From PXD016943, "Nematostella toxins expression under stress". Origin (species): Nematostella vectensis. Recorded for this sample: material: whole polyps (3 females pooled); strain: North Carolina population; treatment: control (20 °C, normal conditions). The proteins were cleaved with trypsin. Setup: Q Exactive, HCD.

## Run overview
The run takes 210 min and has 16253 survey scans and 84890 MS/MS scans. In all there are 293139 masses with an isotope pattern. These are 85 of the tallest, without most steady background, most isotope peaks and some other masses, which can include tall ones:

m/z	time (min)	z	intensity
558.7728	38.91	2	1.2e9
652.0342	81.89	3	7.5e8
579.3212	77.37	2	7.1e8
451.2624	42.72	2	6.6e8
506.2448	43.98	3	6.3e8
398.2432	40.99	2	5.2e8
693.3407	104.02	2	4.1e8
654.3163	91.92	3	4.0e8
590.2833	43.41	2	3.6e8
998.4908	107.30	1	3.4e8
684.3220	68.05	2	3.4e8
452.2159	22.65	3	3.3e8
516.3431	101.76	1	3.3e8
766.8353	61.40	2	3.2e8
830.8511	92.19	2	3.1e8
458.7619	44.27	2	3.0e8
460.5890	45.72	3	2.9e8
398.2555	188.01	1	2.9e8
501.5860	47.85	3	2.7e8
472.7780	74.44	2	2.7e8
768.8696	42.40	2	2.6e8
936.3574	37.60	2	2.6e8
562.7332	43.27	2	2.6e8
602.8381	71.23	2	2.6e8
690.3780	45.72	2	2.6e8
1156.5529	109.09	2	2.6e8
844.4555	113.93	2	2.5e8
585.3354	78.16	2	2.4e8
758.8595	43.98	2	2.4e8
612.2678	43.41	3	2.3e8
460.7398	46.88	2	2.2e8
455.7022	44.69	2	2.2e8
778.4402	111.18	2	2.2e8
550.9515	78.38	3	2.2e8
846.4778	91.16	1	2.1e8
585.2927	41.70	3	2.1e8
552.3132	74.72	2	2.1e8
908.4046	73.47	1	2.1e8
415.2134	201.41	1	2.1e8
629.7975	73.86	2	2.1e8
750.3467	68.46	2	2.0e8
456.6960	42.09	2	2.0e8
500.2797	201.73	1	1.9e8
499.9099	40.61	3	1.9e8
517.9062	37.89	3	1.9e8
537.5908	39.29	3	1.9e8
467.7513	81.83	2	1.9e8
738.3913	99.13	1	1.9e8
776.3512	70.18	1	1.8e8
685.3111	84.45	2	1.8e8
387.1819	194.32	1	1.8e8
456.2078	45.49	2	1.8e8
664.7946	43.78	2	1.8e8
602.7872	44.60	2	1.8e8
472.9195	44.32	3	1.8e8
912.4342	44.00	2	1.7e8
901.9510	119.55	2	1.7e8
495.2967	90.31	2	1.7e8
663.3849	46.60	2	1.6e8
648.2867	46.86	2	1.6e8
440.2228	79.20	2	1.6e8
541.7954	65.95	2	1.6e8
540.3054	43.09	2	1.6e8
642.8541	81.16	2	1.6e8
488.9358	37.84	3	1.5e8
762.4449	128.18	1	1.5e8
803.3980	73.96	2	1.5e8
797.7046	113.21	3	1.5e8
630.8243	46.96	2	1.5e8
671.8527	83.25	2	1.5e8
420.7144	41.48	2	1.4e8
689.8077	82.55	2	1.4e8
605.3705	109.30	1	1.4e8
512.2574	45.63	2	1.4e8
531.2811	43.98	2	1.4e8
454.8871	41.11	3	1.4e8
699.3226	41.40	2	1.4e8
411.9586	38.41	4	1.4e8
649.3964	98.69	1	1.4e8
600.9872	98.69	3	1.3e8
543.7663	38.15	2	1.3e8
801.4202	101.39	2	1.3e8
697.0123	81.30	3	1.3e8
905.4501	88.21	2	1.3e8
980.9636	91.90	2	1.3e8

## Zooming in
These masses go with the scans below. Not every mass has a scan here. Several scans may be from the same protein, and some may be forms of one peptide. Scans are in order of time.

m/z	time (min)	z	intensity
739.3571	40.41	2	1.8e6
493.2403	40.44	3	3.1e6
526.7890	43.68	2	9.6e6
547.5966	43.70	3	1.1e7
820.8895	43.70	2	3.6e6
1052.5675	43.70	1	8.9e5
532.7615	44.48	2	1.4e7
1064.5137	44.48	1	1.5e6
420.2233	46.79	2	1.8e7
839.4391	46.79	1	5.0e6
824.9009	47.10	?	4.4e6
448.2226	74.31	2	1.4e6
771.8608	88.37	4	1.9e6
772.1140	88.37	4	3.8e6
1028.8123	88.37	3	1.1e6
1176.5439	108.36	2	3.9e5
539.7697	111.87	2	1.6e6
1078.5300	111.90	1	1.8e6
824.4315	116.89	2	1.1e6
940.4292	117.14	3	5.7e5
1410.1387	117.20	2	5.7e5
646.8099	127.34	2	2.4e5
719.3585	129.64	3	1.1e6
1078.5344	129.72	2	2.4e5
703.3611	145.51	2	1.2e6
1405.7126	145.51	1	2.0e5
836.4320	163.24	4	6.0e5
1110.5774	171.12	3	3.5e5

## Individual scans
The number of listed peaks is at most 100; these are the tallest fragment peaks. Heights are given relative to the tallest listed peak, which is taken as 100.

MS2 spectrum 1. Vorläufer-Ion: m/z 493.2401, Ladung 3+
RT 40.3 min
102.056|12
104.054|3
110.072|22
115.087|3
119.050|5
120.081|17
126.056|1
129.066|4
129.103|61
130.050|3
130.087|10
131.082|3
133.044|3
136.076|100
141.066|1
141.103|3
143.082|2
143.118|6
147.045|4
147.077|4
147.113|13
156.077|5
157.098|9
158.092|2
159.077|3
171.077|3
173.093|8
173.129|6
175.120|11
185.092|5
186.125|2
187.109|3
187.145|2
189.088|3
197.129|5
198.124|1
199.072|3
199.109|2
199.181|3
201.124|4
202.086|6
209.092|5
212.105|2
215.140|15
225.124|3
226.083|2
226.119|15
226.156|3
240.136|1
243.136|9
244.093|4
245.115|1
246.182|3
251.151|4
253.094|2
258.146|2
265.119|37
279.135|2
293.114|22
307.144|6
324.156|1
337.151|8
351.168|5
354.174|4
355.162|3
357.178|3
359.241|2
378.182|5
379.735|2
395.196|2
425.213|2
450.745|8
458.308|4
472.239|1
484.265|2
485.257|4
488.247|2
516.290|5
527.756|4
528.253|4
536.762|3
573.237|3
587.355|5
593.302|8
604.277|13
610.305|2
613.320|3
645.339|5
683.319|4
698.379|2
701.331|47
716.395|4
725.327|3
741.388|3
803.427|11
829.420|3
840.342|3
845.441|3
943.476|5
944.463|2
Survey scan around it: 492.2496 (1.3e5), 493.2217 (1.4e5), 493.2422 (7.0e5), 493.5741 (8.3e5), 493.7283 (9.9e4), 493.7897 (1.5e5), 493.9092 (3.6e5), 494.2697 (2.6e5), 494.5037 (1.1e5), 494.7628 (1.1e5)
Labelled peaks:
147.11  y1
307.14  y2
378.18  y3
604.28  y5
701.33  y6
351.17  y6++
829.42  y7
943.48  y8
472.24  y8++
536.76  y9++
593.30  y10++
293.11  b2
129.10  y1-H2O
130.09  y1-NH3
683.32  y6-H2O
527.76  y9-H2O++
265.12  a2
215.14  internal EI-CO
225.12  internal EI-H2O
226.08  internal EN-H2O
226.16  internal KP
243.14  internal EI
244.09  internal EN
324.16  internal PPE
357.18  internal IEN
395.20  internal PPEA
102.06  immonium E
133.04  immonium C(cam)
136.08  immonium Y
528.25  y9-H2O++ isotope
Hits:
* YEIENKPPEAC(+57.02)K 0.99

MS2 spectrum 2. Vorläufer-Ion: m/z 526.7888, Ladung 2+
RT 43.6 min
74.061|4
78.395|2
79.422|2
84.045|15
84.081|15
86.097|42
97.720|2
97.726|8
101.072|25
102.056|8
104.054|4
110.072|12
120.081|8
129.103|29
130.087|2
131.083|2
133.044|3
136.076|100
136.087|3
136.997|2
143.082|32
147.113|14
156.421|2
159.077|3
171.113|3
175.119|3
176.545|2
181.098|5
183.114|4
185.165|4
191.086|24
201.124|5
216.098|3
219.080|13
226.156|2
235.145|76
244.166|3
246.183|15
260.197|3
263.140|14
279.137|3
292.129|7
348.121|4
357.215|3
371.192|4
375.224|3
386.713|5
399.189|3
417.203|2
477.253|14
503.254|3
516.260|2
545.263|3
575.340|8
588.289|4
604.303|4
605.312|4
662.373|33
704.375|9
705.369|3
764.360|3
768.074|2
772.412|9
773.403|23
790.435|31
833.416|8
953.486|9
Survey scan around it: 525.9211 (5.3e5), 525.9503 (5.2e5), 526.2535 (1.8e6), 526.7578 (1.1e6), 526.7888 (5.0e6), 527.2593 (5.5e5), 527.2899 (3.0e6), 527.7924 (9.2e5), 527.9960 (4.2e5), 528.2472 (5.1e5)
Labelled peaks:
147.11  y1
246.18  y2
375.22  y3
575.34  y5
662.37  y6
790.44  y7
953.49  y8
477.25  y8++
263.14  b2
129.10  y1-H2O
130.09  y1-NH3
357.22  y3-H2O
772.41  y7-H2O
773.40  y7-NH3
386.71  y7-H2O++
235.15  a2
183.11  internal SL-H2O
201.12  internal SL
216.10  internal QS
292.13  internal YQ
84.05  immonium E-H2O
84.08  immonium K-NH3
86.10  immonium L/I
101.07  immonium Q
102.06  immonium E
136.08  immonium Y
Hits:
* VYQSSLEVK 0.99

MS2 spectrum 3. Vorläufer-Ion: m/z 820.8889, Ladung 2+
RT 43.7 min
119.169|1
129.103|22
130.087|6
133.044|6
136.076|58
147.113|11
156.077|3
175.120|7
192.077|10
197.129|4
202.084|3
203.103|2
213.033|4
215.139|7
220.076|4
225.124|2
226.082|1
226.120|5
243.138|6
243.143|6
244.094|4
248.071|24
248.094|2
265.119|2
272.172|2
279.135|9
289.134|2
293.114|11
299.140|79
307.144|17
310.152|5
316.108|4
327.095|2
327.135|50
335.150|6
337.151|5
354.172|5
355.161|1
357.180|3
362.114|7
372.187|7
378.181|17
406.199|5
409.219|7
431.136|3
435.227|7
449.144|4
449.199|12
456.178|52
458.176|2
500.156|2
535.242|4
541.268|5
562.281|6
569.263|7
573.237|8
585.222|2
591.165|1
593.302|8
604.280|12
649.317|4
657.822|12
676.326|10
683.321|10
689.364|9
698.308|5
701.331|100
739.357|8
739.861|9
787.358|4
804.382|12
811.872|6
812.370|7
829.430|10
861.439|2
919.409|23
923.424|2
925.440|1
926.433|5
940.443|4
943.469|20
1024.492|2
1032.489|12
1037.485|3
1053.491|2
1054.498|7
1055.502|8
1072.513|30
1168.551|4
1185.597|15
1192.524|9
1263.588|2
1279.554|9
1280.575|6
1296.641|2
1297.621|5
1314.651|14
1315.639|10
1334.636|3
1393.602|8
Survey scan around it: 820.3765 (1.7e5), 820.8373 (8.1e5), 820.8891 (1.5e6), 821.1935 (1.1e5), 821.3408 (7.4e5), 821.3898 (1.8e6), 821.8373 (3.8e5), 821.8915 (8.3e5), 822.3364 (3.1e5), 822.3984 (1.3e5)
Compared with scan 1, the neutral mass is about 163.06 Da heavier. Shared peaks include scan 1's y1, y2, y3, y5, y6, y7, y8 and y10++. Moved by the same mass: scan 1's b2 to 456.18 (b3 here).
Labelled peaks:
147.11  y1
307.14  y2
378.18  y3
604.28  y5
701.33  y6
829.43  y7
943.47  y8
1072.51  y9
1185.60  y10
593.30  y10++
1314.65  y11
657.82  y11++
739.36  y12++
327.14  b2
456.18  b3
569.26  b4
698.31  b5
940.44  b7
1263.59  b10
1334.64  b11
129.10  y1-H2O
130.09  y1-NH3
289.13  y2-H2O
683.32  y6-H2O
1054.50  y9-H2O
1296.64  y11-H2O
1297.62  y11-NH3
649.32  y11-NH3++
923.42  b7-NH3
299.14  a2
541.27  a4
812.37  parent-NH3++
226.08  internal EN-H2O
244.09  internal EN
265.12  internal YE-CO
293.11  internal YE
357.18  internal IEN
372.19  internal ENK
406.20  internal YEI
458.18  internal PEAC(+57.02)
535.24  internal YEIE
133.04  immonium C(cam)
136.08  immonium Y
739.86  y12++ isotope
1055.50  y9-H2O isotope
Hits:
* YYEIENKPPEAC(+57.02)K 0.99

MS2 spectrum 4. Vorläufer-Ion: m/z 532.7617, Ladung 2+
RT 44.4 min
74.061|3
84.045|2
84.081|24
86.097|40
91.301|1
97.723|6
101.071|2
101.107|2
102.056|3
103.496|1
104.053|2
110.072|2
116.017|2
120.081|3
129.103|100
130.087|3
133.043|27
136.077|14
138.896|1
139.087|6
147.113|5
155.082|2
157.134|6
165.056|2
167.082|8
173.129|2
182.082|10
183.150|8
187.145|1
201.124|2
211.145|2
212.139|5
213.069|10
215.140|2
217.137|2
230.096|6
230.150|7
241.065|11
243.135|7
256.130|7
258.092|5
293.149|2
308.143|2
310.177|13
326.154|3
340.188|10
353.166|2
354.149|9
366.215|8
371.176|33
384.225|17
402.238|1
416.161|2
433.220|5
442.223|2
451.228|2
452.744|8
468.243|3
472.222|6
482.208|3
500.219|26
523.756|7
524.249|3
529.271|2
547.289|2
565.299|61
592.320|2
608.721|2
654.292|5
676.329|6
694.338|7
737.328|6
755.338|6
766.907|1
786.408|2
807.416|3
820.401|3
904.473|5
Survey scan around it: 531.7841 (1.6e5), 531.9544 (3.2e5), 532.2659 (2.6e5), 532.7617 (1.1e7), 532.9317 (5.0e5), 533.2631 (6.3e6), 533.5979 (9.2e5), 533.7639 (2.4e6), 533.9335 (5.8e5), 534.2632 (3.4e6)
Labelled peaks:
182.08  y1
310.18  y2
468.24  y4
565.30  y5
694.34  y6
807.42  y7
904.47  y8
452.74  y8++
258.09  b2
371.18  b3
500.22  b4
654.29  b6
755.34  b7
442.22  b8++
293.15  y2-NH3
451.23  y4-NH3
547.29  y5-H2O
676.33  y6-H2O
353.17  b3-H2O
482.21  b4-H2O
737.33  b7-H2O
433.22  b8-H2O++
133.04  a1
230.10  a2
472.22  a4
523.76  parent-H2O++
524.25  parent-NH3++
155.08  internal PG
183.15  internal PL-CO
211.15  internal PL
212.14  internal TK-H2O
215.14  internal LE-CO
230.15  internal TK
243.14  internal LE
256.13  internal PGT
340.19  internal PLE
384.23  internal PGTK
74.06  immonium T
84.05  immonium E-H2O
84.08  immonium K-NH3
86.10  immonium L/I
101.11  immonium K
102.06  immonium E
136.08  immonium Y
Hits:
* C(+57.02)PLEPGTKY 0.99

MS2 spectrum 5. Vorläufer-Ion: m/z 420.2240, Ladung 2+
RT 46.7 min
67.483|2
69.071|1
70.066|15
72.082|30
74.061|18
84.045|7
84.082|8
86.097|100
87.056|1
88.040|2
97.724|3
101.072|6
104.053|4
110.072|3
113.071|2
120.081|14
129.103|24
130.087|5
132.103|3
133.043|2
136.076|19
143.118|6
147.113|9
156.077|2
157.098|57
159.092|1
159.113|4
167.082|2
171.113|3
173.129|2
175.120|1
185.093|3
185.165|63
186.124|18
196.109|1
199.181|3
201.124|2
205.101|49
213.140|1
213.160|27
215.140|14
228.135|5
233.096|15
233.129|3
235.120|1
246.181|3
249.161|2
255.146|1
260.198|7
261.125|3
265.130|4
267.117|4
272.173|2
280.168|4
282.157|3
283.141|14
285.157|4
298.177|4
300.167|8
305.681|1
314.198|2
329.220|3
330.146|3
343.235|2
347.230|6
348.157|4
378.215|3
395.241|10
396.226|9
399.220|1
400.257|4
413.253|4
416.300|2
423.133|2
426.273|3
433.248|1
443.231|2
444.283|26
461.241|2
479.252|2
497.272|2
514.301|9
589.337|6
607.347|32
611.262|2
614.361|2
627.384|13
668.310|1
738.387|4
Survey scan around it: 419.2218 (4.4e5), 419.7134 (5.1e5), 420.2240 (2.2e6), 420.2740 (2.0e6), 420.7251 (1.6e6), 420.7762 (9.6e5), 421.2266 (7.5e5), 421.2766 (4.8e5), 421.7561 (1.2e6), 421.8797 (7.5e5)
Labelled peaks:
147.11  y1
260.20  y2
347.23  y3
444.28  y4
607.35  y5
738.39  y6
233.10  b2
129.10  y1-H2O
130.09  y1-NH3
329.22  y3-H2O
426.27  y4-H2O
589.34  y5-H2O
74.06  a1
205.10  a2
157.10  internal PS-CO
167.08  internal PS-H2O
173.13  internal SL-CO
185.09  internal PS
201.12  internal SL
233.13  internal YP-CO
261.13  internal YP
280.17  internal PSL-H2O
298.18  internal PSL
330.15  internal YPS-H2O
348.16  internal YPS
461.24  internal YPSL
70.07  immonium P
84.08  immonium K-NH3
86.10  immonium L/I
104.05  immonium M
136.08  immonium Y
Hits:
* TMYPSLK 0.99

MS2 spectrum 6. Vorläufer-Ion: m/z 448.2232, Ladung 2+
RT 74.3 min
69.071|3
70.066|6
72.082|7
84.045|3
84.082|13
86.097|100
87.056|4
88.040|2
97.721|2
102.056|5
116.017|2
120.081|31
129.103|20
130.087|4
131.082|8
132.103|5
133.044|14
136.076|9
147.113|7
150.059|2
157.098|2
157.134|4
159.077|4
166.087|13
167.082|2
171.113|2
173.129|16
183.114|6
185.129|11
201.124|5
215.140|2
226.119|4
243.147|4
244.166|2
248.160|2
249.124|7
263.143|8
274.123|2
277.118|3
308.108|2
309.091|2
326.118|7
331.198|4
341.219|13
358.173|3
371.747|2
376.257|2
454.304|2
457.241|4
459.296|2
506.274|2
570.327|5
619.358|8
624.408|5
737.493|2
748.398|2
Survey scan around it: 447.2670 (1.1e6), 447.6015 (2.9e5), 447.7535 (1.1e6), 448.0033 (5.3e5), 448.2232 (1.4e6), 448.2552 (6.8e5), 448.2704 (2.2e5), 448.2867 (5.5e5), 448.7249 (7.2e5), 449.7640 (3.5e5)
Labelled peaks:
166.09  y1
326.12  y2
243.15  b2
358.17  b3
457.24  b4
570.33  b5
308.11  y2-H2O
226.12  b2-NH3
87.06  a1
274.12  internal LC(+57.02)
72.08  immonium V
84.08  immonium K-NH3
86.10  immonium L/I
88.04  immonium D
120.08  immonium F
133.04  immonium C(cam)
Hits:
* NKDVLC(+57.02)F 0.70

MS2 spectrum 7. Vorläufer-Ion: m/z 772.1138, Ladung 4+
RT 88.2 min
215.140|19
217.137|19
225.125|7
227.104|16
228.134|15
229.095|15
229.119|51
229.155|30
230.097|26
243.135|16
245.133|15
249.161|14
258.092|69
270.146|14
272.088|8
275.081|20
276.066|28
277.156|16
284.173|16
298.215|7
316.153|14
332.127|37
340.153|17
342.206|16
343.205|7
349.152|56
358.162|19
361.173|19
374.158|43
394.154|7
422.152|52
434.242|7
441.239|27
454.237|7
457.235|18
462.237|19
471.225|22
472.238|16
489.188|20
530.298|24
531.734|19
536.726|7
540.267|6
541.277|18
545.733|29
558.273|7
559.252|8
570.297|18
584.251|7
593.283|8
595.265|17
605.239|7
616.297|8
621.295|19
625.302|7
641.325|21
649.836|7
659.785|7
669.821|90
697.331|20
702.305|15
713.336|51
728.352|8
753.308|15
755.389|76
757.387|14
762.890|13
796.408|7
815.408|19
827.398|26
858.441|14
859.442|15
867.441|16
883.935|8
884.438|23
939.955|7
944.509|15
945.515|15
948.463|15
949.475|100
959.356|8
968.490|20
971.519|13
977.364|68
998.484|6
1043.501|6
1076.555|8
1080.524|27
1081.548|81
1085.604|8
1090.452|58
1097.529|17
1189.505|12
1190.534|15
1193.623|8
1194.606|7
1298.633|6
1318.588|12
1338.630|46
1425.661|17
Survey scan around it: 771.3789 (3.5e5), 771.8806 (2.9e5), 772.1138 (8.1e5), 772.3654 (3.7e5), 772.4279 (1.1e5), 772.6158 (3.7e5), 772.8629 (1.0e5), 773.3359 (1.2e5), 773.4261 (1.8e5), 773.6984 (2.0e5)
Labelled peaks:
284.17  y2
755.39  y6
1081.55  y9
541.28  y9++
621.30  y10++
1338.63  y11
669.82  y11++
1425.66  y12
713.34  y12++
827.40  y14++
883.94  y15++
948.46  y16++
276.07  b2
605.24  b6
977.36  b10
489.19  b10++
1090.45  b11
545.73  b11++
1189.51  b12
595.27  b12++
659.79  b13++
939.96  y16-NH3++
959.36  b10-H2O
536.73  b11-H2O++
316.15  internal DIS
340.15  internal ELD-H2O
342.21  internal EIV
358.16  internal ELD
457.24  internal VELD
584.25  internal PC(+57.02)PTQ
884.44  y15++ isotope
Hits:
* DC(+57.02)SGGKGEGEIVELDISPC(+57.02)PTQPC(+57.02)TLHK isolated at M+1 0.90

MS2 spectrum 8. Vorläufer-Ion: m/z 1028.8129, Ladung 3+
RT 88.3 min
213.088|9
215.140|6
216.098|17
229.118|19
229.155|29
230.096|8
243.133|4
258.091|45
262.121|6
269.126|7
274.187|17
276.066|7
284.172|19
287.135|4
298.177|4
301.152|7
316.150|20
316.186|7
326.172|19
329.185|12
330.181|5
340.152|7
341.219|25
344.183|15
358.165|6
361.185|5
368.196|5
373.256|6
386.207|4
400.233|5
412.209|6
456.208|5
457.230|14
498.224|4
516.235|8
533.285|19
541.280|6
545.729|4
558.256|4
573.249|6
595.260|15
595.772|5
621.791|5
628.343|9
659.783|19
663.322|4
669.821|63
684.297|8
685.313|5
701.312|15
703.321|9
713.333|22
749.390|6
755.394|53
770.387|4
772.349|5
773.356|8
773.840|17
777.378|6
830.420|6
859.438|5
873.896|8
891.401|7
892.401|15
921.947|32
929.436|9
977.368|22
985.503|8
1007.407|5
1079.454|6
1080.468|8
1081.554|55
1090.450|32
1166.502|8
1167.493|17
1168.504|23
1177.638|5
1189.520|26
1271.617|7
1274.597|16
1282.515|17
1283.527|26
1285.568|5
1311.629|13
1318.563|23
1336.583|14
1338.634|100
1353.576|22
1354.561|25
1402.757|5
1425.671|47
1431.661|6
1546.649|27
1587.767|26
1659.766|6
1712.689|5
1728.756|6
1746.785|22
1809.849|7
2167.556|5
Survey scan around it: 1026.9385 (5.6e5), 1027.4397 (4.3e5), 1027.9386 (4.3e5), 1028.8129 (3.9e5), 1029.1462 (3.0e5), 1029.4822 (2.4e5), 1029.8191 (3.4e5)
Labelled peaks:
284.17  y2
755.39  y6
1081.55  y9
541.28  y9++
1338.63  y11
669.82  y11++
1425.67  y12
713.33  y12++
276.07  b2
977.37  b10
1090.45  b11
545.73  b11++
1189.52  b12
595.26  b12++
1318.56  b13
659.78  b13++
1431.66  b14
1546.65  b15
773.84  b15++
1659.77  b16
1746.79  b17
873.90  b17++
1728.76  b17-H2O
1285.57  b24-NH3++
215.14  internal TL
229.12  internal VE
230.10  internal PC(+57.02)-CO
243.13  internal EI
258.09  internal PC(+57.02)
298.18  internal ISP
316.15  internal DIS
330.18  internal SGGK
340.15  internal ELD-H2O
358.17  internal ELD
457.23  internal VELD
Hits:
* DC(+57.02)SGGKGEGEIVELDISPC(+57.02)PTQPC(+57.02)TLHK 0.90

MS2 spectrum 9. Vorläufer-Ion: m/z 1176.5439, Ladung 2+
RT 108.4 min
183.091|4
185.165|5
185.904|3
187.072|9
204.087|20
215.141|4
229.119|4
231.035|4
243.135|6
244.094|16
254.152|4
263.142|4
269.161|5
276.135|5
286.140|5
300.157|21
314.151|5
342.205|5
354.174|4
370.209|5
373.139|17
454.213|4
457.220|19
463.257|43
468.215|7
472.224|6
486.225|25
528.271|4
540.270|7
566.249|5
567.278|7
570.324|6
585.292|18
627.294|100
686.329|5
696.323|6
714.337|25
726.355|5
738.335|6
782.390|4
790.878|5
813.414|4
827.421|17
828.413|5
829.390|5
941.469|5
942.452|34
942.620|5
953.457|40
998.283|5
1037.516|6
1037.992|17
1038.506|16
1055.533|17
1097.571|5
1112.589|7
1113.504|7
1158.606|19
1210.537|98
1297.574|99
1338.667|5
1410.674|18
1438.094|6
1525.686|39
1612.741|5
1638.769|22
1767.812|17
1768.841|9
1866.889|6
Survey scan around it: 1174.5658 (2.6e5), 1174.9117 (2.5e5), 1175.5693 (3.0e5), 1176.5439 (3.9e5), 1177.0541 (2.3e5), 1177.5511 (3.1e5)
Labelled peaks:
269.16  y2
370.21  y3
627.29  y5
953.46  y8
1113.50  y9
1210.54  y10
1297.57  y11
1410.67  y12
1525.69  y13
1638.77  y14
1767.81  y15
1866.89  y16
187.07  b2
244.09  b3
373.14  b4
486.23  b5
585.29  b6
714.34  b7
827.42  b8
942.45  b9
1055.53  b10
738.34  y6-NH3
468.22  b5-H2O
567.28  b6-H2O
696.32  b7-H2O
1037.52  b10-H2O
215.14  internal TL
229.12  internal VE
243.14  internal EI
300.16  internal GEI
342.21  internal EIV
472.22  internal PC(+57.02)TL
Hits:
* GEGEIVELDISPC(+57.02)PTQPC(+57.02)TLH 0.90

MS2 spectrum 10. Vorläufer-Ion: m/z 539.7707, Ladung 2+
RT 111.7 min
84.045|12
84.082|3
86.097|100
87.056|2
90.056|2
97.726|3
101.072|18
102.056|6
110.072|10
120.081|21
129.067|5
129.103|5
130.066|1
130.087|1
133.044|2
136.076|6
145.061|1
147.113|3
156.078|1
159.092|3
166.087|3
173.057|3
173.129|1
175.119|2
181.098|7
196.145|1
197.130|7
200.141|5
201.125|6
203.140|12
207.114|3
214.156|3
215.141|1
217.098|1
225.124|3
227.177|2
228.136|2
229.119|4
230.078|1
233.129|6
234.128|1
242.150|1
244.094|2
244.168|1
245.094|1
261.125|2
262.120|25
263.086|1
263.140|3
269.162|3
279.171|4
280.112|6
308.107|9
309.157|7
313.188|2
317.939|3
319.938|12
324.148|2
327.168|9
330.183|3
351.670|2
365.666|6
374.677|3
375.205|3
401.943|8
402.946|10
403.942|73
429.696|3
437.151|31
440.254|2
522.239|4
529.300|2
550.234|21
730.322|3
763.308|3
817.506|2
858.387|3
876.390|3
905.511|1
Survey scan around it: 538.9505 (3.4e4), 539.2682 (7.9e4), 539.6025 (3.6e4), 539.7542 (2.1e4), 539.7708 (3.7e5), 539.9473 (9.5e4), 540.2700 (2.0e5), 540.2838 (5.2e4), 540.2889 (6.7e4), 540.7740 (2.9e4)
Labelled peaks:
90.06  y1
203.14  y2
529.30  y5
308.11  b2
437.15  b3
550.23  b4
876.39  b7
313.19  y3-H2O
730.32  b6-H2O
858.39  b7-H2O
133.04  a1
280.11  a2
522.24  a4
309.16  internal PTQ-H2O
327.17  internal PTQ
440.25  internal IPTQ
84.05  immonium E-H2O
86.10  immonium L/I
101.07  immonium Q
102.06  immonium E
120.08  immonium F
Hits:
* C(+57.02)FEIPTQIA 0.95

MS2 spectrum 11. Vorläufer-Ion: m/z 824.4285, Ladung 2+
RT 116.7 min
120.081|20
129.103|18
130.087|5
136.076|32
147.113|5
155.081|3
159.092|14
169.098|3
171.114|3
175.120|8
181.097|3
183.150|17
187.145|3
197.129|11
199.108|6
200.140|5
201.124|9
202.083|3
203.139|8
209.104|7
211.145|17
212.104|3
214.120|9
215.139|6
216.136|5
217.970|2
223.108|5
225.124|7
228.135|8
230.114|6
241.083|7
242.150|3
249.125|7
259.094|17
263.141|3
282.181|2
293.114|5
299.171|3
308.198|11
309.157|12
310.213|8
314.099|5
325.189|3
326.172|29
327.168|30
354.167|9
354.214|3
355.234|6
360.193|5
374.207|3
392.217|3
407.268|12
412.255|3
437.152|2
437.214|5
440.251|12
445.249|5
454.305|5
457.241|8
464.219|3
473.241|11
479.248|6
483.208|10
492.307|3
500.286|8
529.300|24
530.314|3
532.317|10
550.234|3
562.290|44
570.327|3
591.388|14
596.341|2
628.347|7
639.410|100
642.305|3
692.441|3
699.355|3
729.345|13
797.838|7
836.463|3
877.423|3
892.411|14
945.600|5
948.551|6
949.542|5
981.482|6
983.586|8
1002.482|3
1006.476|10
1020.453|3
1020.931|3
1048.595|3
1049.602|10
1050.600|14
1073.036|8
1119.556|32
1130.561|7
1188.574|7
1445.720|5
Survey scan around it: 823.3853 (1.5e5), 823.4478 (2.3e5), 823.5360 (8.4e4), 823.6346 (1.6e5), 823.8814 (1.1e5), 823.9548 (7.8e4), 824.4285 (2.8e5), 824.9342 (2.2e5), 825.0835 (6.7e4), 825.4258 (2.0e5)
Compared with scan 10, the neutral mass is about 569.32 Da heavier. Recurring here: that scan's y2 and y5. Moved by the same mass: that scan's b2 to 877.42 (b7 here), b3 to 1006.48 (b8 here), b4 to 1119.56 (b9 here), b7 to 1445.72 (b12 here).
Labelled peaks:
203.14  y2
529.30  y5
457.24  b4
570.33  b5
877.42  b7
1006.48  b8
1119.56  b9
1445.72  b12
120.08  immonium F
Hits:
* NKDVLC(+57.02)FEIPTQIA 0.90

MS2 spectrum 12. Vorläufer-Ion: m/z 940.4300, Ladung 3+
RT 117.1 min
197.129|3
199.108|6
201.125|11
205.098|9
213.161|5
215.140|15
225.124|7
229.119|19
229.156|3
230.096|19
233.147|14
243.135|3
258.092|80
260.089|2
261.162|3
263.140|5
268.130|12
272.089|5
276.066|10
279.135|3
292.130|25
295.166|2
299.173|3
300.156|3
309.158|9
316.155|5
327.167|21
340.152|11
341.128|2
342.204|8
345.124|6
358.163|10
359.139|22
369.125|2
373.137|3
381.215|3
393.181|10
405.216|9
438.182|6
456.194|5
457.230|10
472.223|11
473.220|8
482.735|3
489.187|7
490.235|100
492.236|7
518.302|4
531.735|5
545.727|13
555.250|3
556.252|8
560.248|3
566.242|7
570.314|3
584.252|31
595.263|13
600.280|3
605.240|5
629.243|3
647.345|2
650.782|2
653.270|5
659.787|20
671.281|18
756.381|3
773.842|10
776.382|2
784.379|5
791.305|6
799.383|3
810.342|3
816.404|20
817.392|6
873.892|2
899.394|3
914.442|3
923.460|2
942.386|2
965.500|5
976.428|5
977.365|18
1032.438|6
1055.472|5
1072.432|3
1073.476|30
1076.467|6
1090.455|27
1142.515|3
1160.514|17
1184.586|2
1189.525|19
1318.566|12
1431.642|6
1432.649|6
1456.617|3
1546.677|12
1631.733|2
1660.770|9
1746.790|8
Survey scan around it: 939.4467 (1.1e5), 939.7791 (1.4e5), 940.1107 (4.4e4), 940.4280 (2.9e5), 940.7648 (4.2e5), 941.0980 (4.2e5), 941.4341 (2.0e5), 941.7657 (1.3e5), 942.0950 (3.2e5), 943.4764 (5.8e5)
Relative to scan 8, this peptide measures about 265.15 Da lighter. Shared peaks include scan 8's b12++, b13, b13++, b14, b15, b15++, b17 and b17++. Moved by the same mass: that scan's y6 to 490.24 (y4 here), y9 to 816.40 (y7 here), y11 to 1073.48 (y9 here), y12 to 1160.51 (y10 here).
Labelled peaks:
233.15  y2
393.18  y3
490.24  y4
816.40  y7
976.43  y8
1073.48  y9
1160.51  y10
276.07  b2
605.24  b6
791.31  b8
977.37  b10
489.19  b10++
1090.46  b11
545.73  b11++
1189.53  b12
595.26  b12++
1318.57  b13
659.79  b13++
1431.64  b14
1546.68  b15
773.84  b15++
1746.79  b17
873.89  b17++
215.14  y2-H2O
472.22  y4-H2O
600.28  y5-H2O
1055.47  y9-H2O
1142.52  y10-H2O
1072.43  b11-H2O
650.78  b13-H2O++
199.11  internal PT
201.13  internal IS
213.16  internal IV
225.12  internal EI-H2O
229.12  internal VE
230.10  internal PC(+57.02)-CO
243.14  internal EI
258.09  internal PC(+57.02)
300.16  internal GEI
309.16  internal PTQ-H2O
316.16  internal DIS
327.17  internal PTQ
340.15  internal ELD-H2O
341.13  internal C(+57.02)PT-H2O
342.20  internal EIV
345.12  internal SPC(+57.02)
358.16  internal ELD
359.14  internal C(+57.02)PT
373.14  internal GEGE
456.19  internal PC(+57.02)PT
457.23  internal VELD
584.25  internal PC(+57.02)PTQ
1432.65  b14 isotope
Hits:
* DC(+57.02)SGGKGEGEIVELDISPC(+57.02)PTQPC(+57.02)TL 0.99

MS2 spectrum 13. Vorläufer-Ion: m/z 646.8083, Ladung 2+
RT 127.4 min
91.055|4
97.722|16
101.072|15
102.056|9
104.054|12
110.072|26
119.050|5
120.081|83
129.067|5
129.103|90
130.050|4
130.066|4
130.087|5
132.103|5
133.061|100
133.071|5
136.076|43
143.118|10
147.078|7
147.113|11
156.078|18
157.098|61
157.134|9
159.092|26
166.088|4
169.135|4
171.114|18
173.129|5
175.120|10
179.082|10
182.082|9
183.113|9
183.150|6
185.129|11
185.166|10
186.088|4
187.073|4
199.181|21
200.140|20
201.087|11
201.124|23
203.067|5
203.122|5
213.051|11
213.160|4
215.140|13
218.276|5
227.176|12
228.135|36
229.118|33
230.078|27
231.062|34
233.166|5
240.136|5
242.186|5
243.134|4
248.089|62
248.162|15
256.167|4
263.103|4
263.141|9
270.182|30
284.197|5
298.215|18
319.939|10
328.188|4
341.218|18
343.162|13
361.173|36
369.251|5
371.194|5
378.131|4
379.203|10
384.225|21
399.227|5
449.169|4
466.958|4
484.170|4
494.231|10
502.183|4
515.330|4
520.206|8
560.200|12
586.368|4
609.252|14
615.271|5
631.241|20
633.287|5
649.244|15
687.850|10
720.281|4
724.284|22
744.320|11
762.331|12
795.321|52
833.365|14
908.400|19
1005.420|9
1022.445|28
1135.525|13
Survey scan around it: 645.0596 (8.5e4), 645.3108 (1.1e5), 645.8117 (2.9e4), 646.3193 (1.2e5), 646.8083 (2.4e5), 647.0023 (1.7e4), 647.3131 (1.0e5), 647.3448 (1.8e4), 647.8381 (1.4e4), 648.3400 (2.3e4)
Labelled peaks:
133.06  y1
248.09  y2
361.17  y3
201.09  b2
649.24  b6
762.33  b7
833.37  b8
230.08  y2-H2O
231.06  y2-NH3
343.16  y3-H2O
560.20  b5-H2O
631.24  b6-H2O
744.32  b7-H2O
102.06  a1
256.17  internal AIA
284.20  internal IAV
328.19  internal VLD
371.19  internal DAIA
378.13  internal FDD
399.23  internal AVLD
449.17  internal AFDD
120.08  immonium F
Hits:
* EAFDDAIAVLDN 0.99

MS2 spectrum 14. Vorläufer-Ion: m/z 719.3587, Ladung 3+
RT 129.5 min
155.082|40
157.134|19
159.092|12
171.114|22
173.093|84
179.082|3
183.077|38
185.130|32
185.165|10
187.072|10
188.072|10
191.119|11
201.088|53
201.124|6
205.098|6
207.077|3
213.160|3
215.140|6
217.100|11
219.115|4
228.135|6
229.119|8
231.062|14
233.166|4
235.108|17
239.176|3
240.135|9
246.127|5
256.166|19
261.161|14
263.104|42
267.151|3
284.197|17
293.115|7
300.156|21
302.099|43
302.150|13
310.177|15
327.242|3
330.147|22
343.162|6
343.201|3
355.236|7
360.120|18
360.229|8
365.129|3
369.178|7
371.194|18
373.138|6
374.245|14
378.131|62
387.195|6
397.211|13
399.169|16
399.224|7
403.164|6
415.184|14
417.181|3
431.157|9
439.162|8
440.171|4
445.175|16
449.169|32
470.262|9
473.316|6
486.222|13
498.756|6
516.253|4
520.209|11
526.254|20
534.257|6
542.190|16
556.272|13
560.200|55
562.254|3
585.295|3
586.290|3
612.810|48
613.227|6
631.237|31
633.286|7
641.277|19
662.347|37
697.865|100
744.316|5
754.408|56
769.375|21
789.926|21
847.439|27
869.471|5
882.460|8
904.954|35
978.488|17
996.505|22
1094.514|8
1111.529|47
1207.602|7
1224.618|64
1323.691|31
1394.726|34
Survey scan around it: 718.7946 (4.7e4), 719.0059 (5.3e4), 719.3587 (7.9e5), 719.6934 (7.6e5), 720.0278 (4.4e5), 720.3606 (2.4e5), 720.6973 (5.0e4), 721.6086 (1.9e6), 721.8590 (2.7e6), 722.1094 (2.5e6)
Against scan 13, the neutral mass is about 863.45 Da heavier. The peaks in common include that scan's b2. Shifted by that mass: that scan's y1 to 996.51 (y8 here), y2 to 1111.53 (y9 here), y3 to 1224.62 (y10 here).
Labelled peaks:
310.18  y2
397.21  y3
526.25  y4
641.28  y5
769.38  y6
882.46  y7
996.51  y8
498.76  y8++
1111.53  y9
556.27  y9++
1224.62  y10
612.81  y10++
1323.69  y11
662.35  y11++
1394.73  y12
697.87  y12++
754.41  y13++
789.93  y14++
847.44  y15++
904.95  y16++
978.49  y17++
201.09  b2
1094.51  y9-NH3
183.08  b2-H2O
330.15  b3-H2O
445.18  b4-H2O
560.20  b5-H2O
631.24  b6-H2O
744.32  b7-H2O
173.09  a2
157.13  internal AI-CO
171.11  internal AV
185.13  internal AI
185.17  internal VL-CO
187.07  internal DA
191.12  internal AF-CO
201.12  internal LD-CO
213.16  internal VL
219.12  internal AF
228.14  internal NL
229.12  internal LD
231.06  internal DD
235.11  internal FD-CO
256.17  internal AIA
263.10  internal FD
284.20  internal IAV
300.16  internal DAI
302.10  internal DDA
343.16  internal LDN
355.24  internal AIAV
371.19  internal DAIA
378.13  internal FDD
399.22  internal AVLD
415.18  internal DDAI
449.17  internal AFDD
Hits:
* EAFDDAIAVLDNLKDESYK 0.99

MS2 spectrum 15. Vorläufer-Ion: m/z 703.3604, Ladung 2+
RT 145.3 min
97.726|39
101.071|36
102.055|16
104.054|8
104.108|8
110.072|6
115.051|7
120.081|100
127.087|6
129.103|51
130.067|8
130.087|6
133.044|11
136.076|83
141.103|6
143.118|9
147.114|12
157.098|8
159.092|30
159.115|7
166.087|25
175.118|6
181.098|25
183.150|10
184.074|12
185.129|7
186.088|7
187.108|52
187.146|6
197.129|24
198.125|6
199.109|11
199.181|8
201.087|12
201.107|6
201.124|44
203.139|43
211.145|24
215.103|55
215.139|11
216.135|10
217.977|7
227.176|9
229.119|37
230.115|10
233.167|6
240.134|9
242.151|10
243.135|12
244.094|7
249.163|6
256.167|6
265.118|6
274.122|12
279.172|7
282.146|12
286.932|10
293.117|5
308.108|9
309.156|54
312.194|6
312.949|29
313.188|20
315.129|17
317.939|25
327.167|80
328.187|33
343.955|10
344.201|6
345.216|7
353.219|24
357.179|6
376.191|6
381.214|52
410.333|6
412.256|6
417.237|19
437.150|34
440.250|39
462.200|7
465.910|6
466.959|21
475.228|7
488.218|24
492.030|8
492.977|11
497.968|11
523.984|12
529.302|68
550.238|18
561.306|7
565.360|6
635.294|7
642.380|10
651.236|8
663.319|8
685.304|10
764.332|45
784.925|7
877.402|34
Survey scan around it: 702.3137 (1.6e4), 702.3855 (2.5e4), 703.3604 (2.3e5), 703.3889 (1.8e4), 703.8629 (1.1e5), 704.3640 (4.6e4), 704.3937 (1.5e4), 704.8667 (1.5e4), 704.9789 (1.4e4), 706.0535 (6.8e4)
Against scan 11, the neutral mass is about 242.14 Da lighter. Shared peaks include that scan's y2 and y5. Moved by the same mass: scan 11's b4 to 215.10 (b2 here), b5 to 328.19 (b3 here), b7 to 635.29 (b5 here), b8 to 764.33 (b6 here), b9 to 877.40 (b7 here).
Labelled peaks:
203.14  y2
529.30  y5
642.38  y6
215.10  b2
328.19  b3
488.22  b4
635.29  b5
764.33  b6
877.40  b7
185.13  y2-H2O
313.19  y3-H2O
187.11  a2
309.16  internal PTQ-H2O
312.19  internal IPT
327.17  internal PTQ
437.15  internal C(+57.02)FE
440.25  internal IPTQ
101.07  immonium Q
102.06  immonium E
120.08  immonium F
133.04  immonium C(cam)
Hits:
* DVLC(+57.02)FEIPTQIA 0.99

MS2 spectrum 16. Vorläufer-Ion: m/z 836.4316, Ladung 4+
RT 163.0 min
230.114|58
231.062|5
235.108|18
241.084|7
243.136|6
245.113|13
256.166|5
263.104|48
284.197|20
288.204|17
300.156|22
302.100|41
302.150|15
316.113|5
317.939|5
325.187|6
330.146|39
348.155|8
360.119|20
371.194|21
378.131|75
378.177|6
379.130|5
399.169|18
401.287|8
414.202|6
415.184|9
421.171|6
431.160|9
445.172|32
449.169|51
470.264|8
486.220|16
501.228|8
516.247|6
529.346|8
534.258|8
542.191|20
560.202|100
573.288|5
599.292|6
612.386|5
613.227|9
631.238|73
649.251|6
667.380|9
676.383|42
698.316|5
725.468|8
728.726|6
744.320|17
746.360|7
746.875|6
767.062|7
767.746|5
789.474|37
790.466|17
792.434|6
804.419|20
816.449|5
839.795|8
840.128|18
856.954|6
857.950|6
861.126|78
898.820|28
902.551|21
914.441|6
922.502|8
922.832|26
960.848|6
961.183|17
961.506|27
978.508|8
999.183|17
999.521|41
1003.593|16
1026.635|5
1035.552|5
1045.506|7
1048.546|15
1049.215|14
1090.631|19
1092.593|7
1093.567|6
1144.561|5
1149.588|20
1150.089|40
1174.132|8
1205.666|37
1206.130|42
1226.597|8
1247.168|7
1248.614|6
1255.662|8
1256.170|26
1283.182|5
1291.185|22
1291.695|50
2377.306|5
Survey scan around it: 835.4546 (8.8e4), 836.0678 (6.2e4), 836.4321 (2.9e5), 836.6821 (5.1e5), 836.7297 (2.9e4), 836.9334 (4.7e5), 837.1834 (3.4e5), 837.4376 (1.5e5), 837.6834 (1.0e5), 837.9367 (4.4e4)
Relative to scan 14, the neutral mass is about 1186.64 Da heavier. Moved by the same mass, divided by the ion's charge: scan 14's y9++ to 1149.59 (y19++ here), y10++ to 1206.13 (y20++ here), y11++ to 1255.66 (y21++ here), y12++ to 1291.19 (y22++ here).
Labelled peaks:
288.20  y2
401.29  y3
529.35  y4
676.38  y5
789.47  y6
902.55  y7
1003.59  y8
1090.63  y9
1205.67  y10
667.38  y11++
792.43  y13++
856.95  y14++
978.51  y16++
1149.59  y19++
1206.13  y20++
804.42  y20+++
1255.66  y21++
1291.19  y22++
861.13  y22+++
898.82  y23+++
922.50  y24+++
960.85  y25+++
999.18  y26+++
348.16  b3
649.25  b6
612.39  y5-CH4SO
725.47  y6-CH4SO
1026.64  y9-CH4SO
1174.13  y20-CH4SO++
330.15  b3-H2O
445.17  b4-H2O
560.20  b5-H2O
631.24  b6-H2O
744.32  b7-H2O
231.06  internal DD
235.11  internal FD-CO
256.17  internal AIA
263.10  internal FD
284.20  internal IAV
300.16  internal DAI
302.10  internal DDA
371.19  internal DAIA
378.13  internal FDD
415.18  internal DDAI
449.17  internal AFDD
922.83  y24+++ isotope
961.18  y25+++ isotope
999.52  y26+++ isotope
1150.09  y19++ isotope
1291.70  y22++ isotope
Hits:
* EAFDDAIAVLDNLKDESYKDSTLIM(+15.99)QLLR 0.99

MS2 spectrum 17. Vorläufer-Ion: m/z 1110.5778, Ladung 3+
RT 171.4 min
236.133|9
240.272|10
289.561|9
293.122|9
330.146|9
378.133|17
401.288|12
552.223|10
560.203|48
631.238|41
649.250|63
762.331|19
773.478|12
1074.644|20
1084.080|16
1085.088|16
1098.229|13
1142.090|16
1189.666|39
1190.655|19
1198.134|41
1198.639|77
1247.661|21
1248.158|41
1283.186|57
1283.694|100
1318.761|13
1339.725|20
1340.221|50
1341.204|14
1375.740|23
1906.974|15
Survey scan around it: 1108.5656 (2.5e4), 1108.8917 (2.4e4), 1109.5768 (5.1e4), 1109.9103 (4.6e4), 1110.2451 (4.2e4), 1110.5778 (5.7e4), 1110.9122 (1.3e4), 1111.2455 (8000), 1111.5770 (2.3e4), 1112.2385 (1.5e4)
Labelled peaks:
401.29  y3
773.48  y6
1074.64  y9
1189.67  y10
1084.08  y18++
1198.13  y20++
1247.66  y21++
1283.19  y22++
1339.73  y23++
649.25  b6
762.33  b7
330.15  b3-H2O
560.20  b5-H2O
631.24  b6-H2O
378.13  internal FDD
1198.64  y20++ isotope
1248.16  y21++ isotope
1283.69  y22++ isotope
1340.22  y23++ isotope
Hits:
* EAFDDAIAVLDNLKDESYKDSTLIMQLLR isolated at M+3 0.85

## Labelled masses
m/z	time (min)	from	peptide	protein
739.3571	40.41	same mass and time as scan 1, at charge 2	YEIENKPPEAC(+57.02)K	14-3-3 domain-containing protein (A7S252)
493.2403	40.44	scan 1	YEIENKPPEAC(+57.02)K	14-3-3 domain-containing protein (A7S252)
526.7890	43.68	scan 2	VYQSSLEVK	npc2-1
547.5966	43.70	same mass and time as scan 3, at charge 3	YYEIENKPPEAC(+57.02)K	14-3-3 domain-containing protein (A7S252)
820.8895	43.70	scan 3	YYEIENKPPEAC(+57.02)K	14-3-3 domain-containing protein (A7S252)
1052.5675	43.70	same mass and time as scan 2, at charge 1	VYQSSLEVK	npc2-1
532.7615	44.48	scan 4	C(+57.02)PLEPGTKY	npc2-1
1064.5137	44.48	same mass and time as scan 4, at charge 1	C(+57.02)PLEPGTKY	npc2-1
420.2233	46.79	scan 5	TMYPSLK	npc2-1
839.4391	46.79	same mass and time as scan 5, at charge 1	TMYPSLK	npc2-1
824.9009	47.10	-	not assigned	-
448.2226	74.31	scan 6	NKDVLC(+57.02)F (uncertain)	npc2-1, if the peptide is right
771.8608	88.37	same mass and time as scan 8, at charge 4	DC(+57.02)SGGKGEGEIVELDISPC(+57.02)PTQPC(+57.02)TLHK	npc2-1
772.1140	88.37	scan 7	DC(+57.02)SGGKGEGEIVELDISPC(+57.02)PTQPC(+57.02)TLHK isolated at M+1	npc2-1
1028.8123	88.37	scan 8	DC(+57.02)SGGKGEGEIVELDISPC(+57.02)PTQPC(+57.02)TLHK	npc2-1
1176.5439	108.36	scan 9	GEGEIVELDISPC(+57.02)PTQPC(+57.02)TLH	npc2-1
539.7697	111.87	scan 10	C(+57.02)FEIPTQIA	npc2-1
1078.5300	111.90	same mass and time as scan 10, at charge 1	C(+57.02)FEIPTQIA	npc2-1
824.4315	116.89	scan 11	NKDVLC(+57.02)FEIPTQIA	npc2-1
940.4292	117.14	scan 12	DC(+57.02)SGGKGEGEIVELDISPC(+57.02)PTQPC(+57.02)TL	npc2-1
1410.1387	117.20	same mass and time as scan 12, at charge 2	DC(+57.02)SGGKGEGEIVELDISPC(+57.02)PTQPC(+57.02)TL	npc2-1
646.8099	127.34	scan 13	EAFDDAIAVLDN	14-3-3 domain-containing protein (A7S252)
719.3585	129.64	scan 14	EAFDDAIAVLDNLKDESYK	14-3-3 domain-containing protein (A7S252)
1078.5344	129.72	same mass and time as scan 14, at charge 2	EAFDDAIAVLDNLKDESYK	14-3-3 domain-containing protein (A7S252)
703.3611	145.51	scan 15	DVLC(+57.02)FEIPTQIA	npc2-1
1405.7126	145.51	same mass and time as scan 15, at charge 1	DVLC(+57.02)FEIPTQIA	npc2-1
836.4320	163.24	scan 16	EAFDDAIAVLDNLKDESYKDSTLIM(+15.99)QLLR	14-3-3 domain-containing protein (A7S252)
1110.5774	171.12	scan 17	EAFDDAIAVLDNLKDESYKDSTLIMQLLR isolated at M+3	14-3-3 domain-containing protein (A7S252)

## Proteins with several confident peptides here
- Scans 1, 3, 13, 14, 16 and 17: 5 peptides of 14-3-3 domain-containing protein (NEMVEDRAFT_v1g165473, A7S252). These scans cover residues 186-198 and 202-230 of its 248 residues.
- Scans 2, 4, 5, 7, 8, 9, 10, 11, 12 and 15: 9 peptides of Niemann-Pick type C2 sterol transporter 1 (npc2-1, A0A977T6V9). These scans cover residues 26-53, 102-126 and 138-151 of its 151 residues. Scan 6 may belong here too.